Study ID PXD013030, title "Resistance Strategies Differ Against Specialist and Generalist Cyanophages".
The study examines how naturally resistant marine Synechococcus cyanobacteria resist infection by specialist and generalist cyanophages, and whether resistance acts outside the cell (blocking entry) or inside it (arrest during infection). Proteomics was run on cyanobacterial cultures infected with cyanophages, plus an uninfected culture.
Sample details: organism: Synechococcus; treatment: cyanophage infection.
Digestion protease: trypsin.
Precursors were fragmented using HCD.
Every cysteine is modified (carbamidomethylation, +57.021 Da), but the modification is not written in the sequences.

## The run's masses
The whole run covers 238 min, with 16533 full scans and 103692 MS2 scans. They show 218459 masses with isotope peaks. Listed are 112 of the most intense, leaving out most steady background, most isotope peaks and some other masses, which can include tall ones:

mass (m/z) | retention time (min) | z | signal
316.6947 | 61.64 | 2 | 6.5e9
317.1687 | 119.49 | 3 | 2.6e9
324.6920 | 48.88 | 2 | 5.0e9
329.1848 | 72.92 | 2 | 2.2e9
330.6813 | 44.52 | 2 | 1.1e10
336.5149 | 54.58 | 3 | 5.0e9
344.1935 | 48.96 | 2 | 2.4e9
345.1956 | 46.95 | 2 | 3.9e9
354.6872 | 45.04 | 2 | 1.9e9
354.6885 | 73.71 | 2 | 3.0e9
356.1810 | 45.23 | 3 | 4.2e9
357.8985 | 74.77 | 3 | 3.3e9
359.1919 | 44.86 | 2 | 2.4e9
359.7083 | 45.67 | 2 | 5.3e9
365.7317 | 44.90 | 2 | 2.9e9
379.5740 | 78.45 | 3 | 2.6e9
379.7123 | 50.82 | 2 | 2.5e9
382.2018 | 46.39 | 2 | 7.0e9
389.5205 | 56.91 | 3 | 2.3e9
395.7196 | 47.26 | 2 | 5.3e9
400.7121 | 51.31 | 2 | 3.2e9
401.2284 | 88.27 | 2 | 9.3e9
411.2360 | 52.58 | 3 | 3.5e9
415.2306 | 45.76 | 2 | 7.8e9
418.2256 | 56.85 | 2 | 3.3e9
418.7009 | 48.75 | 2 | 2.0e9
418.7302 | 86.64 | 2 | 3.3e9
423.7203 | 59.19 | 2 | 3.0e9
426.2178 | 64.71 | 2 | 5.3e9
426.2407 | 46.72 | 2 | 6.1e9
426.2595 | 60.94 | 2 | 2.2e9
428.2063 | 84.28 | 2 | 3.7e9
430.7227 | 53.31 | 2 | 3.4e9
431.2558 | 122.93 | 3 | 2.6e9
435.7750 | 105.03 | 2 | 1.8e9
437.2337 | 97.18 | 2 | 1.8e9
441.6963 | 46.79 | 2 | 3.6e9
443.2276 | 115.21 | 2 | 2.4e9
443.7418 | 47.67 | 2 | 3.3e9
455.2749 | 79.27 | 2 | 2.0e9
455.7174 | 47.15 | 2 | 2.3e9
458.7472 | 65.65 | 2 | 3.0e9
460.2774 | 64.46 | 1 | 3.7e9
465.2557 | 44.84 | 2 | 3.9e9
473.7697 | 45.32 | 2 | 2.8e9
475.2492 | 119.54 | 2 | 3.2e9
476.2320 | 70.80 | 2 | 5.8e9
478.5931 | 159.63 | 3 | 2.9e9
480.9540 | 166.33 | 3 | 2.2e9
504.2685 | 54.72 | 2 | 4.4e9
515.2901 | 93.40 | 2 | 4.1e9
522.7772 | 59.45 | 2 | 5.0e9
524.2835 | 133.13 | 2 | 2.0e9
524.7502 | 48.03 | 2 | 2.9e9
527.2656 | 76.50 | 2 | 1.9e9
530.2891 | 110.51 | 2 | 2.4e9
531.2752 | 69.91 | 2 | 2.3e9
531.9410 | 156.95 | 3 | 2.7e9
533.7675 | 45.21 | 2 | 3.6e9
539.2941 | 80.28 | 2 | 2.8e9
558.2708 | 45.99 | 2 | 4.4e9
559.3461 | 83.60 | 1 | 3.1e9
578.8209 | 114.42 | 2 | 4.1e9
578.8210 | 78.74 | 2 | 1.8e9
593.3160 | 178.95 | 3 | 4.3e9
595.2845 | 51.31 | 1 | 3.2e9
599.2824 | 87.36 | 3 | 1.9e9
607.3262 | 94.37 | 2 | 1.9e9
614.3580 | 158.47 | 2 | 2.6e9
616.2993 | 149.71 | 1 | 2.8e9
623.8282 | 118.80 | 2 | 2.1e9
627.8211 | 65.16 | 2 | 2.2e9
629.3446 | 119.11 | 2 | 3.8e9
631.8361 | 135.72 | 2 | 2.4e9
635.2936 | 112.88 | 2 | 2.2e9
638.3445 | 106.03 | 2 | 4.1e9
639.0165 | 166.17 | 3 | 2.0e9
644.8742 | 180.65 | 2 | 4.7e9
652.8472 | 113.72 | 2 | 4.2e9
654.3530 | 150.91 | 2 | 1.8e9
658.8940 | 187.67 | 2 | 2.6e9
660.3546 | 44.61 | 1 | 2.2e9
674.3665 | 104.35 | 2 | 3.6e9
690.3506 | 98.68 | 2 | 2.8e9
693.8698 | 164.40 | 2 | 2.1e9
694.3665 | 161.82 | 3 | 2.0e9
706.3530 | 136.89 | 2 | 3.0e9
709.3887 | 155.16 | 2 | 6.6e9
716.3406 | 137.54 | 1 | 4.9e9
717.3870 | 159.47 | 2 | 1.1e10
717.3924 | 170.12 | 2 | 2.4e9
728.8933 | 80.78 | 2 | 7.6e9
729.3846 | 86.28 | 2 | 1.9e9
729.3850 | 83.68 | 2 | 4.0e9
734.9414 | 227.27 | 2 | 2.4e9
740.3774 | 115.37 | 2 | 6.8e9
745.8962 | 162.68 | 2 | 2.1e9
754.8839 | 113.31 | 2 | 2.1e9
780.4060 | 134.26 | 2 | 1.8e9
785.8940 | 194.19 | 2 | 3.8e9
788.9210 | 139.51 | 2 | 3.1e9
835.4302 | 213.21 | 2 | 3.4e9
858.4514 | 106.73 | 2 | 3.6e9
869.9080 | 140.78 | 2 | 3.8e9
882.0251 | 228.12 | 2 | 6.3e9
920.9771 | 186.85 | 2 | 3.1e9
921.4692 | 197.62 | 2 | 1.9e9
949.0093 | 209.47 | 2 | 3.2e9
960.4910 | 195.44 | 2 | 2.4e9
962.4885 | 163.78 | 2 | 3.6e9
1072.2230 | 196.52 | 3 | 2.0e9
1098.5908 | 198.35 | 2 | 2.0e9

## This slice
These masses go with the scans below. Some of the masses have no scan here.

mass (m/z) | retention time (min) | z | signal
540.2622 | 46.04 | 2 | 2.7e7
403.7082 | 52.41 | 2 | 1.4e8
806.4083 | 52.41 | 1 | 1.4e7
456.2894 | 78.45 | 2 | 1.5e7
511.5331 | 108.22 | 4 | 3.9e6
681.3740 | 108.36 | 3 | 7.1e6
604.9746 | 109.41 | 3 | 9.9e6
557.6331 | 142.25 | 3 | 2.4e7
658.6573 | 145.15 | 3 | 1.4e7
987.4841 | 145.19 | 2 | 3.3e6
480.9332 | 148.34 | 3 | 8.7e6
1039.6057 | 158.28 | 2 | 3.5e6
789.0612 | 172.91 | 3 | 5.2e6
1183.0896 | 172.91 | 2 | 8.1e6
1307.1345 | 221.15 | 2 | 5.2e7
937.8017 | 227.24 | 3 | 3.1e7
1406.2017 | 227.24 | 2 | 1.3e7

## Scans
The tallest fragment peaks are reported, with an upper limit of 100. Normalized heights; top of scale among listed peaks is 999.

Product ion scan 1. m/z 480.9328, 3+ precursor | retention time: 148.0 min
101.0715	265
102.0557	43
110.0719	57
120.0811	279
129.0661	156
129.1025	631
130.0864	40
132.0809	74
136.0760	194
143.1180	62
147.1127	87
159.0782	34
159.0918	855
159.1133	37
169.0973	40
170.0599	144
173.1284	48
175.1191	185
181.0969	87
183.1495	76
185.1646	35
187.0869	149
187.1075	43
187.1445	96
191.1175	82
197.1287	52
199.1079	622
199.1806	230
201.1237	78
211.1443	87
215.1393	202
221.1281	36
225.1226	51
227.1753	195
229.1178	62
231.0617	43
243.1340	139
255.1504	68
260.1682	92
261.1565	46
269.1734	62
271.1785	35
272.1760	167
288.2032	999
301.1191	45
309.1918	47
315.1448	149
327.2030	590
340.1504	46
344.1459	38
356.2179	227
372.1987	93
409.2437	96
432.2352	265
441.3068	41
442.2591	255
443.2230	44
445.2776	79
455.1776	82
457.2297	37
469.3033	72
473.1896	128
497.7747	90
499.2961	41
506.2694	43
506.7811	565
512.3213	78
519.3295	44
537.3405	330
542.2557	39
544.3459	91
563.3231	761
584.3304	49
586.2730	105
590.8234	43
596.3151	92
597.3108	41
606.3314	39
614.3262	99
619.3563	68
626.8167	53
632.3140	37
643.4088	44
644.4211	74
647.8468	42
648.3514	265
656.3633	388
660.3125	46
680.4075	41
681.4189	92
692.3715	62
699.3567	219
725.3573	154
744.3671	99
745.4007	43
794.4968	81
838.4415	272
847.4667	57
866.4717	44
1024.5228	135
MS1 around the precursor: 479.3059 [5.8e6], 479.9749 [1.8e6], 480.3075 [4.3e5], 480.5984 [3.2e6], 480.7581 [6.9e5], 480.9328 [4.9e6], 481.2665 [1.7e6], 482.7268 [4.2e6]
Rank 1: GAWIELRPNDLR isolated at M+1 (near certain)
Peak assignments:
mz,ion
175.1191,y1
288.2032,y2
614.3262,y5
442.2591,y7(2+)
506.7811,y8(2+)
563.3231,y9(2+)
656.3633,y10(2+)
129.0661,b2
315.1448,b3
271.1785,y2-NH3
596.3151,y5-H2O
497.7747,y8-H2O(2+)
647.8468,y10-NH3(2+)
101.0715,a2
356.2179,internal IEL
512.3213,internal IELR
102.0557,imm E
159.0918,imm W
648.3514,y10-NH3(2+) isotope

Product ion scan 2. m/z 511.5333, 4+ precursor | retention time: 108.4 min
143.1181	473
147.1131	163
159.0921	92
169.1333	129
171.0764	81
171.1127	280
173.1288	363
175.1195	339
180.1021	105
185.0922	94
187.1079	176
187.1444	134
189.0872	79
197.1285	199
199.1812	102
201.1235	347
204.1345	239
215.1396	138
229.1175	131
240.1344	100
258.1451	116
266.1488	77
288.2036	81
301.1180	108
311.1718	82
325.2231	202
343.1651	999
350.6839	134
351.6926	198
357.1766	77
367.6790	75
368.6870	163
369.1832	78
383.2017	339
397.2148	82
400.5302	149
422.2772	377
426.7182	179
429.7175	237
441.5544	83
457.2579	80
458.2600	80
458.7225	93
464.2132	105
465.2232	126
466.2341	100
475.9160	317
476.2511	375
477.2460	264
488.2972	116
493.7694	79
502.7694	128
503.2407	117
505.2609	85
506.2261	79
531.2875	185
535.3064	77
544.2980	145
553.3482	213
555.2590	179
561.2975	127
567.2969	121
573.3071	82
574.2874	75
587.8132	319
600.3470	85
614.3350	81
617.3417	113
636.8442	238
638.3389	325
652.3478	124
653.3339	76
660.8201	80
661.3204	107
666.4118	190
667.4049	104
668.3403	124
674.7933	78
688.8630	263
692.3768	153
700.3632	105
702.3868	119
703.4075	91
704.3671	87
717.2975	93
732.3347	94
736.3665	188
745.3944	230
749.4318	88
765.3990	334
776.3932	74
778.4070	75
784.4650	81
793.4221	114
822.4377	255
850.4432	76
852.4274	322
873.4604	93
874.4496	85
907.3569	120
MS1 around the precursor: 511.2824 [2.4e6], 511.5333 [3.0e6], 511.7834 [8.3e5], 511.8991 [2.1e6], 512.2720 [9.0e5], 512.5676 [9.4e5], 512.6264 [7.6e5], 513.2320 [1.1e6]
Rank 1: KPVPPFTTSTLQQEANRK isolated at M+1 (near certain)
Peak assignments:
mz,ion
147.1131,y1
488.2972,y4
617.3417,y5
745.3944,y6
873.4604,y7
493.7694,y8(2+)
544.2980,y9(2+)
587.8132,y10(2+)
638.3389,y11(2+)
688.8630,y12(2+)
573.3071,y15(3+)
325.2231,b3
422.2772,b4
850.4432,y15-H2O(2+)
749.4318,b7-H2O

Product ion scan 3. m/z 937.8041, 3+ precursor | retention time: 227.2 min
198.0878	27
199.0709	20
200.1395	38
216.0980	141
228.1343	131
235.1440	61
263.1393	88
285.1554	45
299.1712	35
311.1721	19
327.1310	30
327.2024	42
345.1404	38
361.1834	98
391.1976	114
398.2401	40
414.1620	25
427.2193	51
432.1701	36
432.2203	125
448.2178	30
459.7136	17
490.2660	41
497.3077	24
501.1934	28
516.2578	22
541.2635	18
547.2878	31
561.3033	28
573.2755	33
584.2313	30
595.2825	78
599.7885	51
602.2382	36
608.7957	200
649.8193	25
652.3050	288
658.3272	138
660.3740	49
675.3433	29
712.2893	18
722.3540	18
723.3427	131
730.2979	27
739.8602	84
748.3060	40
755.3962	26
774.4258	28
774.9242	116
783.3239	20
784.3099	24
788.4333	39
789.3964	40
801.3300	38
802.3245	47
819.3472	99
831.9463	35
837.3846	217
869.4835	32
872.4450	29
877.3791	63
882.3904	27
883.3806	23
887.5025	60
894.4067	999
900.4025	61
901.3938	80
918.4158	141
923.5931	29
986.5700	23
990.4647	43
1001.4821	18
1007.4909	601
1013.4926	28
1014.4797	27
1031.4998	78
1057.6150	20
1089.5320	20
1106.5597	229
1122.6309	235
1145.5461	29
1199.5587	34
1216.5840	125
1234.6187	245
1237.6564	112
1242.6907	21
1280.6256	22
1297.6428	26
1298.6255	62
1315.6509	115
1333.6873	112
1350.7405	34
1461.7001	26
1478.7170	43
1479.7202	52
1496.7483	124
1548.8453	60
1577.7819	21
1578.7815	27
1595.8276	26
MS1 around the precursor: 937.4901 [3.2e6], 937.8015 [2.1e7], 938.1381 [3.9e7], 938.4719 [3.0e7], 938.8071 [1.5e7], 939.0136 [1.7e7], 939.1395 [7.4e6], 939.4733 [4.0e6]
Rank 1: NTESSTQAVINAVYVQVLGNAGYAGER (near certain)
Peak assignments:
mz,ion
361.1834,y3
432.2203,y4
595.2825,y5
652.3050,y6
723.3427,y7
837.3846,y8
894.4067,y9
1007.4909,y10
1106.5597,y11
1234.6187,y12
1333.6873,y13
1496.7483,y14
1595.8276,y15
216.0980,b2
345.1404,b3
432.1701,b4
748.3060,b7
819.3472,b8
918.4158,b9
1031.4998,b10
1145.5461,b11
1216.5840,b12
1315.6509,b13
1478.7170,b14
1577.7819,b15
877.3791,y9-NH3
990.4647,y10-NH3
1089.5320,y11-NH3
1479.7202,y14-NH3
1578.7815,y15-NH3
198.0878,b2-H2O
199.0709,b2-NH3
327.1310,b3-H2O
414.1620,b4-H2O
501.1934,b5-H2O
602.2382,b6-H2O
730.2979,b7-H2O
801.3300,b8-H2O
802.3245,b8-NH3
900.4025,b9-H2O
901.3938,b9-NH3
1013.4926,b10-H2O
1014.4797,b10-NH3
1199.5587,b12-NH3
1297.6428,b13-H2O
1298.6255,b13-NH3
200.1395,internal IN-CO
228.1343,internal IN
235.1440,internal VY-CO
263.1393,internal VY
285.1554,internal NAV
299.1712,internal QAV
327.2024,internal VIN
391.1976,internal YVQ
398.2401,internal AVIN
448.2178,internal NAVY
490.2660,internal VYVQ

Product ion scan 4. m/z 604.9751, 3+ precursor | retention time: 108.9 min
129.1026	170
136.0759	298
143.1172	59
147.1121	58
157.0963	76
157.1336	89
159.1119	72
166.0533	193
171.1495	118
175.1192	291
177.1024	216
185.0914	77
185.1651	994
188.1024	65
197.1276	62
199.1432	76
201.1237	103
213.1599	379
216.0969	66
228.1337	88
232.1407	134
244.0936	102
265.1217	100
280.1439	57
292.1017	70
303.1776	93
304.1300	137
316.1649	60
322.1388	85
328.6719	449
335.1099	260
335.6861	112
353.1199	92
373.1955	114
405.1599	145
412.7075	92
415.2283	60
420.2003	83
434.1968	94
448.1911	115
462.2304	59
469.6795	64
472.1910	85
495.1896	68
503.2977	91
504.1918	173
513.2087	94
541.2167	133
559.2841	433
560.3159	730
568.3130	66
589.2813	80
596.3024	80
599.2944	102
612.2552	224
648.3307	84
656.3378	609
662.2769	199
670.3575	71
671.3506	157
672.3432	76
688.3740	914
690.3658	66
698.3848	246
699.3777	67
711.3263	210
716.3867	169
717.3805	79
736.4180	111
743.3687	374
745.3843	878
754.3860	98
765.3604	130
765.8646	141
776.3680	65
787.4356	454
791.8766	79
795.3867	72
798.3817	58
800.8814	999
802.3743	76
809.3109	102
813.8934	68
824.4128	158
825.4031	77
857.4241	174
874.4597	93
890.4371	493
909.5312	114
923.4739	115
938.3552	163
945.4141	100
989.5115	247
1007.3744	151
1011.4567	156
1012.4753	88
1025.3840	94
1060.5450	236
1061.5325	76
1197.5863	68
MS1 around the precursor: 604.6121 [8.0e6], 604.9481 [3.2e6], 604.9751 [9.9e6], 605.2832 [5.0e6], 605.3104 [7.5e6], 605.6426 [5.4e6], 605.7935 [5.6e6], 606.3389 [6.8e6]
Rank 1: VIACATHAVFSPPASER (near certain)
Peak assignments:
mz,ion
175.1192,y1
462.2304,y4
559.2841,y5
280.1439,y5(2+)
656.3378,y6
328.6719,y6(2+)
743.3687,y7
890.4371,y8
989.5115,y9
1060.5450,y10
765.3604,y14(2+)
800.8814,y15(2+)
857.4241,y16(2+)
213.1599,b2
824.4128,b8
412.7075,b8(2+)
923.4739,b9
791.8766,y15-H2O(2+)
185.1651,a2
765.8646,y14(2+) isotope

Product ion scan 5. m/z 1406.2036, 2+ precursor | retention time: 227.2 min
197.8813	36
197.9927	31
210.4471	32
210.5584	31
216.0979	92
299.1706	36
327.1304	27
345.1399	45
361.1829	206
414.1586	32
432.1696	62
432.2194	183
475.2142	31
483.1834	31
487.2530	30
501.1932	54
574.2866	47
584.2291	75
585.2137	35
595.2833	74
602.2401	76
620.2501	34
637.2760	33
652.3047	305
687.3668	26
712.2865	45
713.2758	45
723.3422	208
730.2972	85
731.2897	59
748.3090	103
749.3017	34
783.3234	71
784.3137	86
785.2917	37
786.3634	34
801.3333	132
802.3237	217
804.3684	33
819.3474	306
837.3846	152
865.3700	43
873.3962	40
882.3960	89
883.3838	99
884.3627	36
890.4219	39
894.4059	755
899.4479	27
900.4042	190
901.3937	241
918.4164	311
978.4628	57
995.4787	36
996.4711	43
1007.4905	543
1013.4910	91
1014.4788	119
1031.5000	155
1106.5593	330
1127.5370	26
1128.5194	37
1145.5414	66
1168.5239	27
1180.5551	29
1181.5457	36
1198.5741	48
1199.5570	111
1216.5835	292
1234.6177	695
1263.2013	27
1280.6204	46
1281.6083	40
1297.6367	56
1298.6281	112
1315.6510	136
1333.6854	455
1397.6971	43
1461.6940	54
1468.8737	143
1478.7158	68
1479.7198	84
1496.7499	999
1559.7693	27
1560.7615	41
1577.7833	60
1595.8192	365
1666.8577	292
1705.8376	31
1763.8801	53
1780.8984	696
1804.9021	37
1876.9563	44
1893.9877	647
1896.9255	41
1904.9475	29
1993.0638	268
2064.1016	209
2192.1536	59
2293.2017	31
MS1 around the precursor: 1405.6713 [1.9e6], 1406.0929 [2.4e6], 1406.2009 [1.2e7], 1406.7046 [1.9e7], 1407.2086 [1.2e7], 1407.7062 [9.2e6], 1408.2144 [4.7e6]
The same neutral mass as scan 3, at another charge and at about the same time. Shared peaks include scan 3's y8, y9, y10, y11, y12, y13, y14 and y15.
Rank 1: NTESSTQAVINAVYVQVLGNAGYAGER (near certain)
Peak assignments:
mz,ion
361.1829,y3
432.2194,y4
595.2833,y5
652.3047,y6
723.3422,y7
837.3846,y8
894.4059,y9
1007.4905,y10
1106.5593,y11
1234.6177,y12
1333.6854,y13
1496.7499,y14
1595.8192,y15
1666.8577,y16
1780.8984,y17
1893.9877,y18
1993.0638,y19
2064.1016,y20
2192.1536,y21
2293.2017,y22
216.0979,b2
345.1399,b3
432.1696,b4
620.2501,b6
748.3090,b7
819.3474,b8
918.4164,b9
1031.5000,b10
1145.5414,b11
1216.5835,b12
1315.6510,b13
1478.7158,b14
1577.7833,b15
1705.8376,b16
1804.9021,b17
1479.7198,y14-NH3
1763.8801,y17-NH3
1876.9563,y18-NH3
327.1304,b3-H2O
414.1586,b4-H2O
501.1932,b5-H2O
602.2401,b6-H2O
730.2972,b7-H2O
731.2897,b7-NH3
801.3333,b8-H2O
802.3237,b8-NH3
900.4042,b9-H2O
901.3937,b9-NH3
1013.4910,b10-H2O
1014.4788,b10-NH3
1127.5370,b11-H2O
1128.5194,b11-NH3
1198.5741,b12-H2O
1199.5570,b12-NH3
1297.6367,b13-H2O
1461.6940,b14-NH3
1559.7693,b15-H2O
1560.7615,b15-NH3
890.4219,a9
1397.6971,parent-NH3(2+)
299.1706,internal QAV

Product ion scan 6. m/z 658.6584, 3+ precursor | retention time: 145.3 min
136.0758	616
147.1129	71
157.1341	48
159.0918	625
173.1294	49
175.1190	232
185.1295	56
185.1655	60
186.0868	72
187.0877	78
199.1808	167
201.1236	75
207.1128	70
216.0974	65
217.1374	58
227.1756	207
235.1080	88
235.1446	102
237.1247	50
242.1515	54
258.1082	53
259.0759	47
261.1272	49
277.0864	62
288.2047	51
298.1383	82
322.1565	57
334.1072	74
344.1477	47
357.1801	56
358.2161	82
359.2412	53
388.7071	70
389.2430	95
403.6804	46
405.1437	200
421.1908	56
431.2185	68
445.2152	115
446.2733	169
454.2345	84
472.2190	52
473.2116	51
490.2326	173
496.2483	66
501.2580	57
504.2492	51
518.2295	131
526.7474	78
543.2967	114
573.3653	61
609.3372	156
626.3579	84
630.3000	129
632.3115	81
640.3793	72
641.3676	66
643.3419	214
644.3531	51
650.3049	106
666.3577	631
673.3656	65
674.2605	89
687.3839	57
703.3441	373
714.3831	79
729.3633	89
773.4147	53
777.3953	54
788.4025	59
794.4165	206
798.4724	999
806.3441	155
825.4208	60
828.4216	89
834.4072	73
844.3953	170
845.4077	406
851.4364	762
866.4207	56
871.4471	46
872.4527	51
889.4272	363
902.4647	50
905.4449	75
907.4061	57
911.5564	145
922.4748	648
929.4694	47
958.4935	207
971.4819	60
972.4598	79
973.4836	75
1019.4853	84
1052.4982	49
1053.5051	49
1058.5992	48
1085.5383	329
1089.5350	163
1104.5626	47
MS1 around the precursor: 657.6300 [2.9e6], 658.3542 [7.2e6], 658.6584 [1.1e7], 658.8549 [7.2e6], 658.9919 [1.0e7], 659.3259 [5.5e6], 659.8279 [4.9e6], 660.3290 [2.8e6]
Rank 1: M[+15.9949]KDLQAWYAGQGYSLAR (near certain)
Peak assignments:
mz,ion
175.1190,y1
359.2412,y3
446.2733,y4
609.3372,y5
666.3577,y6
794.4165,y7
851.4364,y8
922.4748,y9
1085.5383,y10
504.2492,b4
632.3115,b5
703.3441,b6
889.4272,b7
445.2152,b7(2+)
1052.4982,b8
526.7474,b8(2+)
777.3953,y7-NH3
388.7071,y7-H2O(2+)
834.4072,y8-NH3
905.4449,y9-NH3
825.4208,b7-CH4SO
518.2295,b8-NH3(2+)
157.1341,internal LA-CO
173.1294,internal SL-CO
185.1295,internal LA
186.0868,internal GQ
201.1236,internal SL
207.1128,internal YA-CO
235.1080,internal YA
242.1515,internal LQ
357.1801,internal DLQ
421.1908,internal AWY
136.0758,imm Y
159.0918,imm W
1053.5051,b8 isotope
Looks chimeric with: LLMLGDQEQIR, 2+, precursor 658.36. Ions: b2 227.1756, y2 288.2047, b3 358.2161, y5 673.3656, y7 845.4077, y8 958.4935, y9 1089.5350

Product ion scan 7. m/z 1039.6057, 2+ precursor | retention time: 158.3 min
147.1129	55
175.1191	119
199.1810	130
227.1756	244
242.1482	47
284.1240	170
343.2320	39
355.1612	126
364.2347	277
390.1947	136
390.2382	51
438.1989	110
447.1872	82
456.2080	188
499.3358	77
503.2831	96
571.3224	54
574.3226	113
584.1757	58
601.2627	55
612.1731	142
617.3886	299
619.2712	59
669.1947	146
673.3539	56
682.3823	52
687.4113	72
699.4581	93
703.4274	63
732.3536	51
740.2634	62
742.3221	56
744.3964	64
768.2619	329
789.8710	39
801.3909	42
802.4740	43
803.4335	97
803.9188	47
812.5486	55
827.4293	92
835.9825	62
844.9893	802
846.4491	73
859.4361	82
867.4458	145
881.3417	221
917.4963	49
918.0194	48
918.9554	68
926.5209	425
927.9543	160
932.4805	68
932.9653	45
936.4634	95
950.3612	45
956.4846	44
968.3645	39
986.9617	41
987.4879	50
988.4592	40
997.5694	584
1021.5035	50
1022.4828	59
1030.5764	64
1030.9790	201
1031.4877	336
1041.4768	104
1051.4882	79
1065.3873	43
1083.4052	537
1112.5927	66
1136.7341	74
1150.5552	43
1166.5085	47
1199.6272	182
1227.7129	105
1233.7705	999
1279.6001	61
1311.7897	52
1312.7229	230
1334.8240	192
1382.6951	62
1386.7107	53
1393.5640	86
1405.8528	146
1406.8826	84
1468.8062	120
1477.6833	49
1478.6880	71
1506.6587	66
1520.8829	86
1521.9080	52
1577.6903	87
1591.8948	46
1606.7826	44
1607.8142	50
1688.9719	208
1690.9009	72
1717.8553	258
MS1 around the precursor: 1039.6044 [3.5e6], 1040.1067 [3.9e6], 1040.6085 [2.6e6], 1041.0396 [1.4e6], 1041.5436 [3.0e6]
Rank 1: LIYPADATPPQVLTVRPVK (near certain)
Peak assignments:
mz,ion
147.1129,y1
343.2320,y3
499.3358,y4
699.4581,y6
1233.7705,y11
617.3886,y11(2+)
1334.8240,y12
1405.8528,y13
703.4274,y13(2+)
1520.8829,y14
1688.9719,y16
844.9893,y16(2+)
926.5209,y17(2+)
227.1756,b2
390.2382,b3
673.3539,b6
744.3964,b7
835.9825,y16-H2O(2+)
918.0194,y17-NH3(2+)
827.4293,b8-H2O
199.1810,a2
284.1240,internal PAD
355.1612,internal PADA
447.1872,internal YPAD
456.2080,internal PADAT

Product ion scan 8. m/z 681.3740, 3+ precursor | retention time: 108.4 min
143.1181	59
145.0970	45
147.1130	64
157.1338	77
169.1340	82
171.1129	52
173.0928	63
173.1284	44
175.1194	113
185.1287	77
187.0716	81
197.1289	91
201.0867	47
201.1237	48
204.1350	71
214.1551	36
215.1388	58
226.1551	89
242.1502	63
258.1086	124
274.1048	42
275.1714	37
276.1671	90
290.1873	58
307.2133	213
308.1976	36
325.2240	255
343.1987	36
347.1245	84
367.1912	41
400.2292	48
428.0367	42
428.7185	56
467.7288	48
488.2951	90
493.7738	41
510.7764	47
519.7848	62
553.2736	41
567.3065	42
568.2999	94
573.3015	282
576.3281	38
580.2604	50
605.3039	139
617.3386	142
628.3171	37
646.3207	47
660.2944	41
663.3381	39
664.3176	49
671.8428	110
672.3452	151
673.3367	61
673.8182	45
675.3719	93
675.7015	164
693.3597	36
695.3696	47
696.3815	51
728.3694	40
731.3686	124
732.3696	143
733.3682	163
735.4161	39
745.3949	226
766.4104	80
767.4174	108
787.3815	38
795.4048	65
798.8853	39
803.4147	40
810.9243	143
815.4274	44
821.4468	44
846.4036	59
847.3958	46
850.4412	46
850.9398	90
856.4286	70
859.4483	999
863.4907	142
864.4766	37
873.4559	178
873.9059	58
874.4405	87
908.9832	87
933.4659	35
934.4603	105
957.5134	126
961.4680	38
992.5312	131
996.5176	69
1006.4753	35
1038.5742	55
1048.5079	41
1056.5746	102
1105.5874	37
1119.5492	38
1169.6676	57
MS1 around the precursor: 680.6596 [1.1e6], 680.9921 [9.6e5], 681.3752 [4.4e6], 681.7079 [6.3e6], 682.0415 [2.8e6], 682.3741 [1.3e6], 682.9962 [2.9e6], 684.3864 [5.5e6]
Rank 1: KPVPPFTTSTLQQEANRK (near certain)
Peak assignments:
mz,ion
147.1130,y1
488.2951,y4
617.3386,y5
745.3949,y6
873.4559,y7
493.7738,y8(2+)
810.9243,y14(2+)
859.4483,y15(2+)
573.3015,y15(3+)
908.9832,y16(2+)
957.5134,y17(2+)
226.1551,b2
325.2240,b3
1056.5746,b10
1169.6676,b11
400.2292,y3-NH3
728.3694,y6-NH3
856.4286,y7-NH3
428.7185,y7-NH3(2+)
850.4412,y15-H2O(2+)
850.9398,y15-NH3(2+)
307.2133,b3-H2O
308.1976,b3-NH3
519.7848,b10-H2O(2+)
576.3281,b11-H2O(2+)
675.3719,parent-H2O(3+)
675.7015,parent-NH3(3+)
169.1340,internal PV-CO
173.0928,internal EA-CO
197.1289,internal PV
201.0867,internal EA
214.1551,internal LQ-CO
215.1388,internal TL
242.1502,internal LQ
258.1086,internal QE
343.1987,internal TLQ

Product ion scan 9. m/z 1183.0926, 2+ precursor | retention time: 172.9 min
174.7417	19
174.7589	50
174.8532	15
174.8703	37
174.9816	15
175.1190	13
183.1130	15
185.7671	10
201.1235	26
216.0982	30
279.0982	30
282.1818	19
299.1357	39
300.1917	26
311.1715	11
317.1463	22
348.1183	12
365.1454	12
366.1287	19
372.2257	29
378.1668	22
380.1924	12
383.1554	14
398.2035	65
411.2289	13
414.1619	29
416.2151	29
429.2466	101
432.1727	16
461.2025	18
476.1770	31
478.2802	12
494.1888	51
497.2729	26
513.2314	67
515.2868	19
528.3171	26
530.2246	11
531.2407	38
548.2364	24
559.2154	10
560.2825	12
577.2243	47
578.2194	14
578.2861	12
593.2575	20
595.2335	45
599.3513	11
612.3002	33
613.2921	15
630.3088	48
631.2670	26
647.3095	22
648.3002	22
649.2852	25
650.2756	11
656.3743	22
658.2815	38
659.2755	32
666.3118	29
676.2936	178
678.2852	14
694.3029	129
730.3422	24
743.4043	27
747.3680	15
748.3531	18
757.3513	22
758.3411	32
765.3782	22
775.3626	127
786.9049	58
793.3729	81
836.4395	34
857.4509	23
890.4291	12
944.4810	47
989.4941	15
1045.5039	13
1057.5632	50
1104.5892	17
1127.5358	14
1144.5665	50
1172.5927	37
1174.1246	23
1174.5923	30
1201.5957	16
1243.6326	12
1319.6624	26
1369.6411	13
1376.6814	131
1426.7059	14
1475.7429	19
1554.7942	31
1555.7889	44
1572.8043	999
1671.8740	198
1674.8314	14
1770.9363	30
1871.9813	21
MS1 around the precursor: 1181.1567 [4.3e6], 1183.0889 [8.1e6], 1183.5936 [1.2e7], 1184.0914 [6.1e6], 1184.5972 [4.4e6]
Rank 1: YDSQTVVPVGFDLSNSGAVGPGAK (near certain)
Peak assignments:
mz,ion
372.2257,y4
429.2466,y5
528.3171,y6
599.3513,y7
656.3743,y8
743.4043,y9
857.4509,y10
944.4810,y11
1057.5632,y12
1172.5927,y13
1319.6624,y14
1376.6814,y15
1475.7429,y16
1572.8043,y17
786.9049,y17(2+)
1671.8740,y18
836.4395,y18(2+)
1770.9363,y19
1871.9813,y20
279.0982,b2
366.1287,b3
494.1888,b4
595.2335,b5
694.3029,b6
793.3729,b7
890.4291,b8
989.4941,b9
201.1235,y2-NH3
578.2861,y13-NH3(2+)
1554.7942,y17-H2O
1555.7889,y17-NH3
348.1183,b3-H2O
476.1770,b4-H2O
577.2243,b5-H2O
676.2936,b6-H2O
775.3626,b7-H2O
666.3118,a6
765.3782,a7
216.0982,internal SQ
282.1818,internal TVV-H2O
299.1357,internal SQT-H2O
300.1917,internal TVV
311.1715,internal VGPG
317.1463,internal SQT
416.2151,internal SQTV
432.1727,internal DSQT

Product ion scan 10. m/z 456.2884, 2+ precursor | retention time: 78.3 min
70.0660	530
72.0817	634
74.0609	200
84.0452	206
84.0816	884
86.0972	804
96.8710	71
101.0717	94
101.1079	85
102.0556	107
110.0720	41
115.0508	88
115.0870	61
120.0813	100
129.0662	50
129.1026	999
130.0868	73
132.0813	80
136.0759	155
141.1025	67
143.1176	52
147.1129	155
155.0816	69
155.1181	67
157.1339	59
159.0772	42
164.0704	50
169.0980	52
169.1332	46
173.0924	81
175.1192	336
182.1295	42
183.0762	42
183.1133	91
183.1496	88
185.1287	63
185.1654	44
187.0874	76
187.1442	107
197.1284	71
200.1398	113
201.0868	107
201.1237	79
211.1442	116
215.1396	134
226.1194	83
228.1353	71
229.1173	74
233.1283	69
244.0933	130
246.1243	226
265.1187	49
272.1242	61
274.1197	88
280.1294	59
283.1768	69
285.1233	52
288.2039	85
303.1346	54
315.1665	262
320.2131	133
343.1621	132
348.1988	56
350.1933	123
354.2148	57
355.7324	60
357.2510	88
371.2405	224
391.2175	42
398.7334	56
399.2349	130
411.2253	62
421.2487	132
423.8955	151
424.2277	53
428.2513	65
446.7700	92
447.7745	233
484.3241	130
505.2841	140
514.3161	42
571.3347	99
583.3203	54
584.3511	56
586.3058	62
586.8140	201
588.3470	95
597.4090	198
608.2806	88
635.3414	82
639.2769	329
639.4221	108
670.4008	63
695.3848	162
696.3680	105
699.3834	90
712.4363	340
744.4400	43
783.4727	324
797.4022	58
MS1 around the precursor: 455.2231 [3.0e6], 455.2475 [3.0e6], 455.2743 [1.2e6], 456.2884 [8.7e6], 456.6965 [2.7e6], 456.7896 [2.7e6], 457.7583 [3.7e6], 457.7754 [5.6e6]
Rank 1: KADLIPVR (near certain)
Peak assignments:
mz,ion
175.1192,y1
371.2405,y3
484.3241,y4
597.4090,y5
712.4363,y6
783.4727,y7
200.1398,b2
315.1665,b3
428.2513,b4
354.2148,y3-NH3
182.1295,b2-H2O
183.1133,b2-NH3
411.2253,b4-NH3
101.1079,a1
447.7745,parent-NH3(2+)
70.0660,imm P
72.0817,imm V
84.0816,imm K-NH3
86.0972,imm L/I

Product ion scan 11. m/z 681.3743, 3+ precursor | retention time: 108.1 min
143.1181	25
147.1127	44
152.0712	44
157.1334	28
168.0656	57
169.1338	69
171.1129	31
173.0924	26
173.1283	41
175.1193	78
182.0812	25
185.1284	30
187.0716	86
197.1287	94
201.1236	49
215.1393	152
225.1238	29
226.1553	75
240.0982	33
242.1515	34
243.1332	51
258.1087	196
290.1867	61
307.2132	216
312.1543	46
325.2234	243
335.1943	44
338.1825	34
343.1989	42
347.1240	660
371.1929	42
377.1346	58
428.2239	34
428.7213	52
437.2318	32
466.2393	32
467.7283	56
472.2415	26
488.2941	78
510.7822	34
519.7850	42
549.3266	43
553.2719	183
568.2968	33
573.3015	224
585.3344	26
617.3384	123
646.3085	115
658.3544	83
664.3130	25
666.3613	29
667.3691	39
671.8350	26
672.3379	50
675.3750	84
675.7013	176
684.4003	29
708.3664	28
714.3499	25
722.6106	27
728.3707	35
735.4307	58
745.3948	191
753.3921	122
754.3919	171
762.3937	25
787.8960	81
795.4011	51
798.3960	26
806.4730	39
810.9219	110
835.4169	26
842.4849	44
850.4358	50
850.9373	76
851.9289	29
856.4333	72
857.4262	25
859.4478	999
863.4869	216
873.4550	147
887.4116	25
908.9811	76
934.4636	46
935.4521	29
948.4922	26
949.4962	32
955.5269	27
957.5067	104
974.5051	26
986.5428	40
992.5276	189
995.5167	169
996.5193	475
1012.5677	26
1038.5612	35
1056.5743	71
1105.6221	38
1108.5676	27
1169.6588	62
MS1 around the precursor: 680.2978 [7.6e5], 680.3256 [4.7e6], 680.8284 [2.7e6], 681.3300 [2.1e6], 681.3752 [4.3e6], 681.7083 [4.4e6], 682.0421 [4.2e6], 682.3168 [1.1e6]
The same precursor as scan 8 and at about the same time. Recurring here: scan 8's y5, y6, y7, y14(2+), y15(2+), y15(3+), y16(2+) and y17(2+).
Rank 1: KPVPPFTTSTLQQEANRK (near certain)
Peak assignments:
mz,ion
147.1127,y1
488.2941,y4
617.3384,y5
745.3948,y6
873.4550,y7
437.2318,y7(2+)
986.5428,y8
762.3937,y13(2+)
810.9219,y14(2+)
859.4478,y15(2+)
573.3015,y15(3+)
908.9811,y16(2+)
957.5067,y17(2+)
226.1553,b2
325.2234,b3
955.5269,b9
1056.5743,b10
1169.6588,b11
585.3344,b11(2+)
728.3707,y6-NH3
856.4333,y7-NH3
428.2239,y7-H2O(2+)
428.7213,y7-NH3(2+)
753.3921,y13-H2O(2+)
850.4358,y15-H2O(2+)
850.9373,y15-NH3(2+)
307.2132,b3-H2O
1038.5612,b10-H2O
519.7850,b10-H2O(2+)
675.3750,parent-H2O(3+)
675.7013,parent-NH3(3+)
169.1338,internal PV-CO
197.1287,internal PV
215.1393,internal TL
240.0982,internal QE-H2O
242.1515,internal LQ
258.1087,internal QE
343.1989,internal TLQ

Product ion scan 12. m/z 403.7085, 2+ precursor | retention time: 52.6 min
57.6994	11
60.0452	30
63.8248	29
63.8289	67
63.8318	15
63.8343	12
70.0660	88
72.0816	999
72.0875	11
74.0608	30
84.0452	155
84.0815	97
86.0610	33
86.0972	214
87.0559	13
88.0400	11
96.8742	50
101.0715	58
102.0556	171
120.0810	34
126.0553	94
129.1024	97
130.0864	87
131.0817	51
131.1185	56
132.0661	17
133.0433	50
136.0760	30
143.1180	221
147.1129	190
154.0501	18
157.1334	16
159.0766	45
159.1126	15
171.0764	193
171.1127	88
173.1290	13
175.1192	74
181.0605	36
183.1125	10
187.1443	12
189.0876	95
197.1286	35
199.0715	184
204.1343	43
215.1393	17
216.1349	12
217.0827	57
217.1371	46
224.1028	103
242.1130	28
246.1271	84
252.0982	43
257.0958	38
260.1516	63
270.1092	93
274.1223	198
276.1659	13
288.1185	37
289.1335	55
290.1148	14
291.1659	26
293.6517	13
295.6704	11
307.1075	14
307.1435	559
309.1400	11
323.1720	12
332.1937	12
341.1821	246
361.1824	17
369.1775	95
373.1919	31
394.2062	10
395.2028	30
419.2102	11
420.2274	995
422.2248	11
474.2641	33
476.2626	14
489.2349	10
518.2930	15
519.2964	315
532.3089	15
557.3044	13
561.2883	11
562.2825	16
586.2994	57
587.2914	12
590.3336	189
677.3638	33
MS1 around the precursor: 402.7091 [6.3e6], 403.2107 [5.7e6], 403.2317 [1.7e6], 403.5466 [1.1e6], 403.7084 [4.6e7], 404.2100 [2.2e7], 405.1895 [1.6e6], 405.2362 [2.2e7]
Rank 1: ESAVLCK (near certain)
Peak assignments:
mz,ion
147.1129,y1
307.1435,y2
420.2274,y3
519.2964,y4
260.1516,y4(2+)
590.3336,y5
295.6704,y5(2+)
677.3638,y6
217.0827,b2
288.1185,b3
129.1024,y1-H2O
130.0864,y1-NH3
289.1335,y2-H2O
290.1148,y2-NH3
199.0715,b2-H2O
270.1092,b3-H2O
369.1775,b4-H2O
102.0556,a1
189.0876,a2
131.0817,internal SA-CO
143.1180,internal AV-CO
159.0766,internal SA
171.1127,internal AV
246.1271,internal LC-CO
274.1223,internal LC
373.1919,internal VLC
60.0452,imm S
72.0816,imm V
84.0452,imm E-H2O
84.0815,imm K-NH3
86.0972,imm L/I
133.0433,imm C(cam)

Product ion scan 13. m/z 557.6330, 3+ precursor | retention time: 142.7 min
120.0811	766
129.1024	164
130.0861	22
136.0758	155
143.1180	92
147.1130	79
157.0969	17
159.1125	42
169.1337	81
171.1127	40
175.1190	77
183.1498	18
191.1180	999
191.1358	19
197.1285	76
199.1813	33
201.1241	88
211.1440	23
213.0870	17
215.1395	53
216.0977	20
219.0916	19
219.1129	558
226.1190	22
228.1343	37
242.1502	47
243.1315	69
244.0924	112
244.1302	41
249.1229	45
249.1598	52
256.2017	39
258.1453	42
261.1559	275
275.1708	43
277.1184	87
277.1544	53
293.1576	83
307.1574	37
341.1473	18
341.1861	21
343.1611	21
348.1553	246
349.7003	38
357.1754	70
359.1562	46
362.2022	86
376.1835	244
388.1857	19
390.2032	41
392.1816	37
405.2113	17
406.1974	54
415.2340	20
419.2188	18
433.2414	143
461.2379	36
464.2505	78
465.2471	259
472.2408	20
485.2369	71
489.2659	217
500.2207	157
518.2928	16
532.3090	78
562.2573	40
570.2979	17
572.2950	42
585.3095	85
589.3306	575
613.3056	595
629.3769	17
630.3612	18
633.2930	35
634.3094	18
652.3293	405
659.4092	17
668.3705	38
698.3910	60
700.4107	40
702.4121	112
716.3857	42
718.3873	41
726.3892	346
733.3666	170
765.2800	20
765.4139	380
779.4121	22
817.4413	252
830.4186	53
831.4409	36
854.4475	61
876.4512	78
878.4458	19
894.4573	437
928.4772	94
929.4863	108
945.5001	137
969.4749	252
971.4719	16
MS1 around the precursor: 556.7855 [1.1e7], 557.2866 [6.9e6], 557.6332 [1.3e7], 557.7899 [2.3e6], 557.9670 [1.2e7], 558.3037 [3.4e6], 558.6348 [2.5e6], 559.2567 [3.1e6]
Rank 1: NRDNLLQDIGVASQK (near certain)
Peak assignments:
mz,ion
147.1130,y1
275.1708,y2
362.2022,y3
433.2414,y4
532.3090,y5
589.3306,y6
702.4121,y7
817.4413,y8
945.5001,y9
500.2207,b4
613.3056,b5
307.1574,b5(2+)
726.3892,b6
854.4475,b7
969.4749,b8
485.2369,b8(2+)
570.2979,b10(2+)
129.1024,y1-H2O
130.0861,y1-NH3
258.1453,y2-NH3
415.2340,y4-H2O
928.4772,y9-NH3
464.2505,y9-H2O(2+)
419.2188,b7-NH3(2+)
585.3095,a5
698.3910,a6
228.1343,internal GVA
343.1611,internal DNL
357.1754,internal LQD
929.4863,y9-NH3 isotope

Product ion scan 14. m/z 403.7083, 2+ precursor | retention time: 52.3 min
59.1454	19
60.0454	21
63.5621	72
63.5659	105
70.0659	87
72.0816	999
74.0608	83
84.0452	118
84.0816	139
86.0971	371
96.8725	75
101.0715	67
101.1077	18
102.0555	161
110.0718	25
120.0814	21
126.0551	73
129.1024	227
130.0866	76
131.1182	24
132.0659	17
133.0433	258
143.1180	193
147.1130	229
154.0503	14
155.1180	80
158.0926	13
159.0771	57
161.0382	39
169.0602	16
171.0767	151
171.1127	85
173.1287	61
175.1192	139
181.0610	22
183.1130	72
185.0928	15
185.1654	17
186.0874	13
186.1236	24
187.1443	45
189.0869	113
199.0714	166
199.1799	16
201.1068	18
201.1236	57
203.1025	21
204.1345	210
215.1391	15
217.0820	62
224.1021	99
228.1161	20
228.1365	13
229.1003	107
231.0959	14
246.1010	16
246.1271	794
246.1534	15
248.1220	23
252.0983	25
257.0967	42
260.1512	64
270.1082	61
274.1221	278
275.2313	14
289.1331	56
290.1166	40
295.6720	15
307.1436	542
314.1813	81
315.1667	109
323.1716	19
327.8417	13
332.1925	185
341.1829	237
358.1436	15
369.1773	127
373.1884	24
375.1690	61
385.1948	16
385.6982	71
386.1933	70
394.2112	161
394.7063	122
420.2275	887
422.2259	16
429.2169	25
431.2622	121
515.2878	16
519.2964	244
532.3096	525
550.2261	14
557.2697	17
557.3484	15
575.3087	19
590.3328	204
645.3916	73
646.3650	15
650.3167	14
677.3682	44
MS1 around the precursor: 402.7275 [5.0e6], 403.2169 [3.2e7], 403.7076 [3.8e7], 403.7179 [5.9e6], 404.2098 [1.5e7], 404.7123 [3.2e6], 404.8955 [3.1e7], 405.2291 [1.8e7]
Same precursor as scan 12 and at about the same time. The peaks in common include scan 12's y1, y2, y3, y4, y4(2+), y5, y5(2+) and y6.
Rank 1: ESAVLCK (near certain)
Peak assignments:
mz,ion
147.1130,y1
307.1436,y2
420.2275,y3
519.2964,y4
260.1512,y4(2+)
590.3328,y5
295.6720,y5(2+)
677.3682,y6
217.0820,b2
129.1024,y1-H2O
130.0866,y1-NH3
289.1331,y2-H2O
290.1166,y2-NH3
199.0714,b2-H2O
270.1082,b3-H2O
369.1773,b4-H2O
102.0555,a1
189.0869,a2
394.7063,parent-H2O(2+)
143.1180,internal AV-CO
159.0771,internal SA
171.1127,internal AV
373.1884,internal VLC
60.0454,imm S
72.0816,imm V
84.0452,imm E-H2O
84.0816,imm K-NH3
86.0971,imm L/I
101.1077,imm K
133.0433,imm C(cam)
Looks chimeric with: CLTVQGK, 2+, precursor 403.22. Ions: y2 204.1345, b2 274.1221, y3 332.1925, b3 375.1690, y4 431.2622, y5 532.3096, y6 645.3916

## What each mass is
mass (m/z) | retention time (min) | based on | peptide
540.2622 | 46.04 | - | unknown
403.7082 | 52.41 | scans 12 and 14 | ESAVLCK
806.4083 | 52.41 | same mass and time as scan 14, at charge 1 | ESAVLCK
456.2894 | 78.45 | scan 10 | KADLIPVR
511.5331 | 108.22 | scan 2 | KPVPPFTTSTLQQEANRK isolated at M+1
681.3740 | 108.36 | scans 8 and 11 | KPVPPFTTSTLQQEANRK
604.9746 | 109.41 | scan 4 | VIACATHAVFSPPASER
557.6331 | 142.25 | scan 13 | NRDNLLQDIGVASQK
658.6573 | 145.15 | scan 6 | M[+15.9949]KDLQAWYAGQGYSLAR
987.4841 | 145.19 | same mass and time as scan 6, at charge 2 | M[+15.9949]KDLQAWYAGQGYSLAR
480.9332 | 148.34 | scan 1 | GAWIELRPNDLR isolated at M+1
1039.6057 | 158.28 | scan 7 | LIYPADATPPQVLTVRPVK
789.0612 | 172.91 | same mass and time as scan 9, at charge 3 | YDSQTVVPVGFDLSNSGAVGPGAK
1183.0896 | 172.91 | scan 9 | YDSQTVVPVGFDLSNSGAVGPGAK
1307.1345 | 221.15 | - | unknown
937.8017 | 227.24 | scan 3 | NTESSTQAVINAVYVQVLGNAGYAGER
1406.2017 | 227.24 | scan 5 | NTESSTQAVINAVYVQVLGNAGYAGER